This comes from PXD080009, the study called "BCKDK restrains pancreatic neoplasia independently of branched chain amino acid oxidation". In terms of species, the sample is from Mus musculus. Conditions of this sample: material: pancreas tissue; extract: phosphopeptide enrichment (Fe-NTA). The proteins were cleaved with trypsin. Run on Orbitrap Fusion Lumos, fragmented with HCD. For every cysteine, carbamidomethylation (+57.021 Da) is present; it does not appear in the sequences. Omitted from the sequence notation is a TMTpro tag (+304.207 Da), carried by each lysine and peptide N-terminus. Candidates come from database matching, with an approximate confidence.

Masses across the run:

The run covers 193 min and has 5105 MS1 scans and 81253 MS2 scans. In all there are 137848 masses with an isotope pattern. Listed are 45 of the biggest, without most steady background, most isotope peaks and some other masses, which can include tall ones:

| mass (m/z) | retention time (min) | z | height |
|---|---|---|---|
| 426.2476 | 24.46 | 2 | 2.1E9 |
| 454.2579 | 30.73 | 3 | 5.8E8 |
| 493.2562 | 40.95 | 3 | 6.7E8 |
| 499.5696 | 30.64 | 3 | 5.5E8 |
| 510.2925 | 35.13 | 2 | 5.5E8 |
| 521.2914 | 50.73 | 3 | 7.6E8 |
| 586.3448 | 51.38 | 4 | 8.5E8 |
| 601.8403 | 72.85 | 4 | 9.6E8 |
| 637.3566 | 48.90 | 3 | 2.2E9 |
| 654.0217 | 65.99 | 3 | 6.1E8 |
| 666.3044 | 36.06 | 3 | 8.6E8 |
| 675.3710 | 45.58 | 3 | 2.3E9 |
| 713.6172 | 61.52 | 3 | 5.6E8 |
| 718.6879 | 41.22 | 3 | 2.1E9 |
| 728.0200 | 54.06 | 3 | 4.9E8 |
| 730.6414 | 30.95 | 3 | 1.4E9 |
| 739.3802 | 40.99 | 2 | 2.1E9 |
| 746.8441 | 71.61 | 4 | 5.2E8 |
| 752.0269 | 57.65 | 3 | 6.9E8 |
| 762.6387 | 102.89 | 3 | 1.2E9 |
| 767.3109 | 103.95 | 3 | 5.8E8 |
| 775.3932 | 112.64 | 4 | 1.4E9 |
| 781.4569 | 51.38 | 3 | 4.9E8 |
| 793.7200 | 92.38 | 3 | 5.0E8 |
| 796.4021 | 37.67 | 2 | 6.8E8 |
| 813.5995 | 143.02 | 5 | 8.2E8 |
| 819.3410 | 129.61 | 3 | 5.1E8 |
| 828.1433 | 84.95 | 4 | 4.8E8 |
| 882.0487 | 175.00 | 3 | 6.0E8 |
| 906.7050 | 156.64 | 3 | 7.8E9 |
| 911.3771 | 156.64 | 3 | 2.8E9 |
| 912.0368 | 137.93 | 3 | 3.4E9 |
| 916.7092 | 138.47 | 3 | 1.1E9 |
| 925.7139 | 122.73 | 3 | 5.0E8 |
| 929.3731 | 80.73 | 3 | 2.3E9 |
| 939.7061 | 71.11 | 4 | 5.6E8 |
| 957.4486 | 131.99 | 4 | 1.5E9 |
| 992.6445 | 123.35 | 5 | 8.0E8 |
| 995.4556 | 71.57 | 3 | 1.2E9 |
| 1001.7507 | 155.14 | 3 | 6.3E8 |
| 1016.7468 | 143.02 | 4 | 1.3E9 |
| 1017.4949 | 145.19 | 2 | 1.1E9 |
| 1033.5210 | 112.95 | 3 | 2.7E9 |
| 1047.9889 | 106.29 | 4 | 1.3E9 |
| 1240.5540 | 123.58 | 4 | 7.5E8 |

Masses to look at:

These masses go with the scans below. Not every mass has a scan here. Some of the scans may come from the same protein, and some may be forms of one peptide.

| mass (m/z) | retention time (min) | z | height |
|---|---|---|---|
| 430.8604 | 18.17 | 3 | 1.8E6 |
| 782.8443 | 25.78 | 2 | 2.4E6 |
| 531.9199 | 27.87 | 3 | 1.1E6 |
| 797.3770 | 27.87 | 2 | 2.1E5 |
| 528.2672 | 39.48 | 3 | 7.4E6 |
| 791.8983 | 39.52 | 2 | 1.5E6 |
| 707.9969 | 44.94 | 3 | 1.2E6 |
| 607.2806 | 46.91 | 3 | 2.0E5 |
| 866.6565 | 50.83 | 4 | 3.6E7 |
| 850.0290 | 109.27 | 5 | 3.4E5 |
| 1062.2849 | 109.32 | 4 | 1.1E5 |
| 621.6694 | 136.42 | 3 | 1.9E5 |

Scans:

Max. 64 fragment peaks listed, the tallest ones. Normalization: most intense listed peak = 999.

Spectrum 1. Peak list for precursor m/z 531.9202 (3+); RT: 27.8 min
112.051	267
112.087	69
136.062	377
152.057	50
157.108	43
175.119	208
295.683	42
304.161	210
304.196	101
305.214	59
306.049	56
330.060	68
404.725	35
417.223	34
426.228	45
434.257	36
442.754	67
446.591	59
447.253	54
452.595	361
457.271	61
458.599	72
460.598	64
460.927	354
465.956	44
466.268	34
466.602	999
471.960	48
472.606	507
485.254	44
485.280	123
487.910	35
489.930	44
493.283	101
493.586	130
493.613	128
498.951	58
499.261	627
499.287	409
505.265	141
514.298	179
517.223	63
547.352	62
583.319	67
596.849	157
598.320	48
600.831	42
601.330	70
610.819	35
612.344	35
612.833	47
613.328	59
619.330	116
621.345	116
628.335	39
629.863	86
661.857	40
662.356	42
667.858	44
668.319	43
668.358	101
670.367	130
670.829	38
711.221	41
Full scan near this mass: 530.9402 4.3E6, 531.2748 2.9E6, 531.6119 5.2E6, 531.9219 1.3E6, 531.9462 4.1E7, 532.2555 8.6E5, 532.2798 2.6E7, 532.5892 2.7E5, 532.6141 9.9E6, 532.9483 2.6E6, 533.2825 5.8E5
Fragment ions:
y1+: 175.119
y2+: 304.161
y4+: 514.298
b1+: 434.257
b2++: 295.683
y1-H2O+: 157.108
y5-H3PO4+: 583.319
precursor-H3PO4+++: 499.261
Imm-R-NH3: 112.087
cleaved tag: 305.214
Match: ERS[Phospho]RS[Phospho]PIER 99%

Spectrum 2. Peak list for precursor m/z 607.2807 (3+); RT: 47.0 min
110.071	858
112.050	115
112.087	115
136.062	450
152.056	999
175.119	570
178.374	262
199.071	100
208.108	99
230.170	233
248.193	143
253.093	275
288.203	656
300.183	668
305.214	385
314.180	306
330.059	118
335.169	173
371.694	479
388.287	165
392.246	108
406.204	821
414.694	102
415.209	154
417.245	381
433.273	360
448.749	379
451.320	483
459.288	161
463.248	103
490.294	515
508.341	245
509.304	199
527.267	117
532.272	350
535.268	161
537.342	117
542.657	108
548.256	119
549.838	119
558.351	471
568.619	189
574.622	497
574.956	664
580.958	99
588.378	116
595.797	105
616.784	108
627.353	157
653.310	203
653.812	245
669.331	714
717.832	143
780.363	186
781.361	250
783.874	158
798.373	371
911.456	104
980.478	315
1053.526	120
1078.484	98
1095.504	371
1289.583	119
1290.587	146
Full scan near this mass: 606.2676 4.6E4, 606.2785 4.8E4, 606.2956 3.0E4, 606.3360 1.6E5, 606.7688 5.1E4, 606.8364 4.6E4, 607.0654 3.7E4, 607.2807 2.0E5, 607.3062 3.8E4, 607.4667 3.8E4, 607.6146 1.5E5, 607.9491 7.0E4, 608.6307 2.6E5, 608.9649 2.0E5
Fragment ions:
y1+: 175.119
y2+: 288.203
y3+: 417.245
y4+: 532.272
y5+: 669.331
y5++: 335.169
y6+: 798.373
y7+: 911.456
b1+: 433.273
b2+: 490.294
b3+: 627.353
b3++: 314.180
b4++: 371.694
y6-H2O+: 780.363
y8-H3PO4+: 980.478
y9-H3PO4+: 1095.504
y9-H3PO4++: 548.256
y10-H3PO4++: 616.784
y11-H3PO4+: 1289.583
b5-H3PO4++: 406.204
b7-H3PO4+: 1053.526
b7-H3PO4++: 527.267
b8-H3PO4++: 595.797
b9-H3PO4++: 653.310
b10-H3PO4++: 717.832
precursor-H3PO4+++: 574.622
int(HD): 253.093
Imm-H: 110.071
Imm-R-NH3: 112.087
cleaved tag: 305.214
precursor-H3PO4+++ 13C: 574.956
b9-H3PO4++ 13C: 653.812
y11-H3PO4+ 13C: 1290.587
Match: QGHDS[Phospho]LEHDELR 99%

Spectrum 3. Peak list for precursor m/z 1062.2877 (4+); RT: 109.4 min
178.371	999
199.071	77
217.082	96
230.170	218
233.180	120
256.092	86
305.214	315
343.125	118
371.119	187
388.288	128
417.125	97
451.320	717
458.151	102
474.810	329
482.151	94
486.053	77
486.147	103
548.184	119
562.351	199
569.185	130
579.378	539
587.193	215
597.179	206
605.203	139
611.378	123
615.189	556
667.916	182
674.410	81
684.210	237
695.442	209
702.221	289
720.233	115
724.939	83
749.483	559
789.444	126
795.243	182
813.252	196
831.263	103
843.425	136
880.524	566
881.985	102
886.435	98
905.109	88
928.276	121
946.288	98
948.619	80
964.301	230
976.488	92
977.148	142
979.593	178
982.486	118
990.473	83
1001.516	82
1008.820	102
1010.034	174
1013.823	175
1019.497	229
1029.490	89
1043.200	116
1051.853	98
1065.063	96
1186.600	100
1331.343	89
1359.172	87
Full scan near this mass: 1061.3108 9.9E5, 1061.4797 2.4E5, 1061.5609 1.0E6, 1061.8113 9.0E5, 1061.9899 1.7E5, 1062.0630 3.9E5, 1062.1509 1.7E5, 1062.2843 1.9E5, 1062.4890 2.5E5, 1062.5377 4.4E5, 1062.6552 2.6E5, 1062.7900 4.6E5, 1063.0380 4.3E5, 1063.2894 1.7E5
Fragment ions:
y1+: 451.320
y2+: 579.378
y4+: 749.483
y5+: 880.524
y6+: 979.593
b3+: 674.410
b4+: 789.444
b5++: 611.378
b6++: 667.916
b7++: 724.939
y2-NH3+: 562.351
b12-H3PO4++: 1010.034
cleaved tag: 305.214
Match: QLQDKLNES[Phospho]DEQHQENEGTNQLVMGIQK 85%

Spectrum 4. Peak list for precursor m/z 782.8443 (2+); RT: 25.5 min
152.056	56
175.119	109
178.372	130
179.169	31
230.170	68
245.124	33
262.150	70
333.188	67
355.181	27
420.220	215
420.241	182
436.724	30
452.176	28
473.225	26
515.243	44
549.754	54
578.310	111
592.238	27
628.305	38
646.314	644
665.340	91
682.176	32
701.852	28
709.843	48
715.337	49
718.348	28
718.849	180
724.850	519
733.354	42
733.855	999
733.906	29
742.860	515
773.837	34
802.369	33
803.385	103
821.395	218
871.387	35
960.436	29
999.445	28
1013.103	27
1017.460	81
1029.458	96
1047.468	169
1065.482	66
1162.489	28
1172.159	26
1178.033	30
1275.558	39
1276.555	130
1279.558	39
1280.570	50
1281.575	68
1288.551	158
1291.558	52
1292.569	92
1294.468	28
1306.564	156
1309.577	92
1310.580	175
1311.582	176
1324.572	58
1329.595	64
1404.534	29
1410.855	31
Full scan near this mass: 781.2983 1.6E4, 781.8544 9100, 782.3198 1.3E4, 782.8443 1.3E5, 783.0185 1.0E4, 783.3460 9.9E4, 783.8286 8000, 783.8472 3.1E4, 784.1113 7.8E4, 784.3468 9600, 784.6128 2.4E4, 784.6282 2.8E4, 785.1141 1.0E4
Fragment ions:
y1+: 175.119
y2+: 262.150
y3+: 333.188
y4+: 420.220
y6+: 646.314
b1+: 420.241
b3+: 578.310
b4+: 665.340
y2-NH3+: 245.124
y6-H2O+: 628.305
y7-H3PO4+: 715.337
y8-H3PO4+: 802.369
y10-H3PO4+: 960.436
y11-H3PO4+: 1047.468
b6-H3PO4+: 821.395
precursor-H3PO4++: 733.855
precursor-H2O++: 773.837
Match: DSASSS[Phospho]PESASR 70%; or DSASS[Phospho]SPESASR 30%
The peaks do not settle the modification site.

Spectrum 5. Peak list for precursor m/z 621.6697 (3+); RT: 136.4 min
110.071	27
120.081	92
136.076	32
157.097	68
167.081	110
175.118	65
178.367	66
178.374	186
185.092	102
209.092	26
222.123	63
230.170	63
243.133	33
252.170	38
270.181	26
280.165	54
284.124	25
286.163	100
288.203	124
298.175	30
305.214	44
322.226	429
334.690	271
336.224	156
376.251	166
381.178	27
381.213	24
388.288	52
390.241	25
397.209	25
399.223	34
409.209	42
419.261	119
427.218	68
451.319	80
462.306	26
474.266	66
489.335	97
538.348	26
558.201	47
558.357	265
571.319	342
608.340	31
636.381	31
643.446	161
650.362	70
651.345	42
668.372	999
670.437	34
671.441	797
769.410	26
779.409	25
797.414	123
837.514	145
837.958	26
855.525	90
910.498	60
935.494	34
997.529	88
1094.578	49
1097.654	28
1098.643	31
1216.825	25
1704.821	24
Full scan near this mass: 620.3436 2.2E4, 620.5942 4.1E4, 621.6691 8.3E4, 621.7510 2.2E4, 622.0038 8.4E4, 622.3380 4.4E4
Fragment ions:
y1+: 175.118
y2+: 288.203
y4+: 474.266
y5+: 571.319
y5++: 286.163
y6+: 668.372
y6++: 334.690
y7+: 797.414
y8+: 910.498
y9+: 997.529
y10+: 1094.578
b1+: 376.251
b2+: 489.335
b4+: 769.410
y6-H2O+: 650.362
y6-NH3+: 651.345
y7-H2O+: 779.409
b3-H3PO4+: 558.357
b4-H3PO4+: 671.441
b6-H3PO4+: 855.525
b6-H2O+: 935.494
b8-H3PO4+: 1097.654
int(PS-CO): 157.097
int(PS-H2O): 167.081
int(PS): 185.092
int(LE): 243.133
int(LPS-H2O): 280.165
int(PGE): 284.124
int(LPS): 298.175
int(EPPG): 381.178
int(PGEL): 397.209
int(PSLE): 427.218
cleaved tag: 305.214
Match: ALS[Phospho]LPSLEPPGELR 99%

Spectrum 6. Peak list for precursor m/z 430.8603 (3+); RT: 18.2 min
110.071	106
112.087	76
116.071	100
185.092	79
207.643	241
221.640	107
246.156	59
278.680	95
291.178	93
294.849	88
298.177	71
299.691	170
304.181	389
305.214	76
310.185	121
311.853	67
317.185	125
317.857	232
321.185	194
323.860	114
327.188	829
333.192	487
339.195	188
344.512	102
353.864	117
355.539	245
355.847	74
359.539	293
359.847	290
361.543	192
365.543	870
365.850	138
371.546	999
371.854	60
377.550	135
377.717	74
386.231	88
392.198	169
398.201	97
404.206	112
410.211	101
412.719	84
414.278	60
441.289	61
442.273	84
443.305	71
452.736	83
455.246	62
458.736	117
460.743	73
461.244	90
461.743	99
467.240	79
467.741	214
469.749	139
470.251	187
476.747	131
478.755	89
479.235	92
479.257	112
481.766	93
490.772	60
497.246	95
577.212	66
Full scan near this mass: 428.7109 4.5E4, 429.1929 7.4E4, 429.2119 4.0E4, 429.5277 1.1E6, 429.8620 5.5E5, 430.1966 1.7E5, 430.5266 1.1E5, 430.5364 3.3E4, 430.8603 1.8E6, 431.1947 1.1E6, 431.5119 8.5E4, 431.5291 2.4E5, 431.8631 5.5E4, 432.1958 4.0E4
Fragment ions:
y1+: 116.071
b1+: 442.273
b1++: 221.640
b2++: 299.691
y2-H3PO4+: 185.092
b2-NH3++: 291.178
b4-H3PO4++: 377.717
a1+: 414.278
precursor-H3PO4+++: 398.201
Imm-H: 110.071
Imm-R-NH3: 112.087
cleaved tag: 305.214
Match: HRSS[Phospho]RS[Phospho]P 60%; or HRS[Phospho]SRS[Phospho]P 30%
The peaks do not settle the modification site.

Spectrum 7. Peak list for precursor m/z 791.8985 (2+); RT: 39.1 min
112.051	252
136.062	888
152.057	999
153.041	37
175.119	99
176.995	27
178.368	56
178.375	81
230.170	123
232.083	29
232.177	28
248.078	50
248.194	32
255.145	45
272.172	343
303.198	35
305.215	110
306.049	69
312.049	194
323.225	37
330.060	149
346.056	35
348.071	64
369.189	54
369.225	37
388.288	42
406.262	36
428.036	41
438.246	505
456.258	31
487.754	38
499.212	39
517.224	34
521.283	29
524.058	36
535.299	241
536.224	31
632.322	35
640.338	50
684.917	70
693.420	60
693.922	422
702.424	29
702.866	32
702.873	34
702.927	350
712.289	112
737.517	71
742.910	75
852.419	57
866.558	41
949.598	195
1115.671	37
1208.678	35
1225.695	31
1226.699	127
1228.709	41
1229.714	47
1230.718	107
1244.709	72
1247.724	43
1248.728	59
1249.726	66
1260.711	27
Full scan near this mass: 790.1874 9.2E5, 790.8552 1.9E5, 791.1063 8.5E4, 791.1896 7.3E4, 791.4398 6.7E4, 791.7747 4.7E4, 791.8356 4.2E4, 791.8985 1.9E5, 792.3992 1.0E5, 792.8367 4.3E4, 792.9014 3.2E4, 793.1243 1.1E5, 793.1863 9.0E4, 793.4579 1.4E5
Fragment ions:
y1+: 175.119
y2+: 272.172
y4+: 536.224
b1+: 737.517
b2+: 866.558
y2-NH3+: 255.145
y4-H3PO4+: 438.246
b3-H3PO4+: 949.598
precursor-H3PO4++: 742.910
cleaved tag: 305.215
Match: KET[Phospho]PS[Phospho]PR 99%

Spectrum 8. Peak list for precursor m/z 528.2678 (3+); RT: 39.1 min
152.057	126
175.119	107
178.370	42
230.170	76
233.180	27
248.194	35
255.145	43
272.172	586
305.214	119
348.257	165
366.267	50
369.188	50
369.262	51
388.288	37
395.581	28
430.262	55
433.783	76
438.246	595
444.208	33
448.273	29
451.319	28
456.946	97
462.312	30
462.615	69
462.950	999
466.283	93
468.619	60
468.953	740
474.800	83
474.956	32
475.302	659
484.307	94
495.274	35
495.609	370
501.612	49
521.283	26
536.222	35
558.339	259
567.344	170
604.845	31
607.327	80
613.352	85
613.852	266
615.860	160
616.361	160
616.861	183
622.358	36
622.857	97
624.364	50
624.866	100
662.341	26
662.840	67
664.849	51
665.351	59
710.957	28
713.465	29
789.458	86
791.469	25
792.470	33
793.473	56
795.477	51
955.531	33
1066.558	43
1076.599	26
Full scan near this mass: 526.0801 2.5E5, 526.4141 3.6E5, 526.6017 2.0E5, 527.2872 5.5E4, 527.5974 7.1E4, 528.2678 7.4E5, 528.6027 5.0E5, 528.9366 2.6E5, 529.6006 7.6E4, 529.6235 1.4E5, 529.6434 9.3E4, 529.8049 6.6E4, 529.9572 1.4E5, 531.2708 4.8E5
Same neutral mass as scan 7, in a different charge state and at about the same time. The peaks in common include scan 7's y1+, y2+ and y4+.
Fragment ions:
y1+: 175.119
y2+: 272.172
y4+: 536.222
b1++: 369.262
b2++: 433.783
y2-NH3+: 255.145
y4-H3PO4+: 438.246
b3-H3PO4++: 475.302
b5-H3PO4++: 607.327
precursor-H3PO4+++: 495.609
cleaved tag: 305.214
Match: KET[Phospho]PS[Phospho]PR 99%

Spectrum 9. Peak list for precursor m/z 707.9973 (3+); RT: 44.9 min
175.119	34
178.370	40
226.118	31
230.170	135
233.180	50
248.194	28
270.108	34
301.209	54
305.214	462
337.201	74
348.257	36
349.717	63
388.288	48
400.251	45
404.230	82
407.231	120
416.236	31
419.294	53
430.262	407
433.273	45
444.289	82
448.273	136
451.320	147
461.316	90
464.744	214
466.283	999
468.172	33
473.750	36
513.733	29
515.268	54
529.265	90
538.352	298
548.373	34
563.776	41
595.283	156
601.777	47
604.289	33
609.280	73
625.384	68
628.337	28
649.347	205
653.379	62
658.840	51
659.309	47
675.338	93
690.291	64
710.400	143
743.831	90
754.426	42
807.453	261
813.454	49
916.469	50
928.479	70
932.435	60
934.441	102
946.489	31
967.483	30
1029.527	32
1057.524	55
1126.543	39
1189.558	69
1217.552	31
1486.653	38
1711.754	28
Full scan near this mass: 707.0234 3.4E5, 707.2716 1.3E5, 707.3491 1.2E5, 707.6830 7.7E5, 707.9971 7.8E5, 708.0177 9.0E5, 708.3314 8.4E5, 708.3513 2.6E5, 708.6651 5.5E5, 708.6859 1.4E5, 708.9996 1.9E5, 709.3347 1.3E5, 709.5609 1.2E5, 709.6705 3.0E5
Fragment ions:
y1+: 451.320
y2+: 538.352
y3+: 653.379
y4+: 710.400
y5+: 807.453
y5++: 404.230
y6+: 967.483
b1+: 461.316
b6++: 513.733
b4-H3PO4++: 349.717
b5-H3PO4+: 813.454
b5-H3PO4++: 407.231
b6-H3PO4+: 928.479
b6-H3PO4++: 464.744
b7-H3PO4+: 1057.524
b7-H3PO4++: 529.265
b8-H3PO4+: 1217.552
b8-H3PO4++: 609.280
b11-H3PO4+: 1486.653
b11-H3PO4++: 743.831
precursor-H3PO4+++: 675.338
int(PGD): 270.108
cleaved tag: 305.214
Match: RPAS[Phospho]DDECPGDSK 99%

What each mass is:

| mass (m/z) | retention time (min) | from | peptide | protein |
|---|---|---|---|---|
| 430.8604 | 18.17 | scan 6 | HRSS[Phospho]RS[Phospho]P (site uncertain) | Srrm2 |
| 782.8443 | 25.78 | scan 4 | DSASSS[Phospho]PESASR (site uncertain) | Vgll4 |
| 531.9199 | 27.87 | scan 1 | ERS[Phospho]RS[Phospho]PIER | Vgll4 |
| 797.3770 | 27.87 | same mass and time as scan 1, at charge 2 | ERS[Phospho]RS[Phospho]PIER | Vgll4 |
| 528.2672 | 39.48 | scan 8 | KET[Phospho]PS[Phospho]PR | Srrm2 |
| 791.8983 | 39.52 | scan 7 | KET[Phospho]PS[Phospho]PR | Srrm2 |
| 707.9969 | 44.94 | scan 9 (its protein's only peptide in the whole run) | RPAS[Phospho]DDECPGDSK | Uhrf2 (rests on one peptide) |
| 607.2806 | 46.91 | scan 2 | QGHDS[Phospho]LEHDELR | Taf7 |
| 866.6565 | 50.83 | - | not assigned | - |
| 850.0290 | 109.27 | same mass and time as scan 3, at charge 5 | QLQDKLNES[Phospho]DEQHQENEGTNQLVMGIQK | Taf7 |
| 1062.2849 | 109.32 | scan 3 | QLQDKLNES[Phospho]DEQHQENEGTNQLVMGIQK | Taf7 |
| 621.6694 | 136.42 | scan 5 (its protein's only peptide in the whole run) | ALS[Phospho]LPSLEPPGELR | Dok3 (rests on one peptide) |

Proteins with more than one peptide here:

- Scans 1 and 4: 2 peptides of Transcription cofactor vestigial-like protein 4 (Vgll4, Q80V24). These scans cover residues 105-113 and 254-265 of its 287 residues.
- Scans 2 and 3: 2 peptides of Transcription initiation factor TFIID subunit 7 (Taf7, Q9R1C0). These scans cover residues 209-220 and 248-275 of its 341 residues.
- Scans 6, 7 and 8: 2 peptides of Serine/arginine repetitive matrix protein 2 (Srrm2, Q8BTI8). These scans cover residues 2687-2693 and 2697-2703 of its 2703 residues.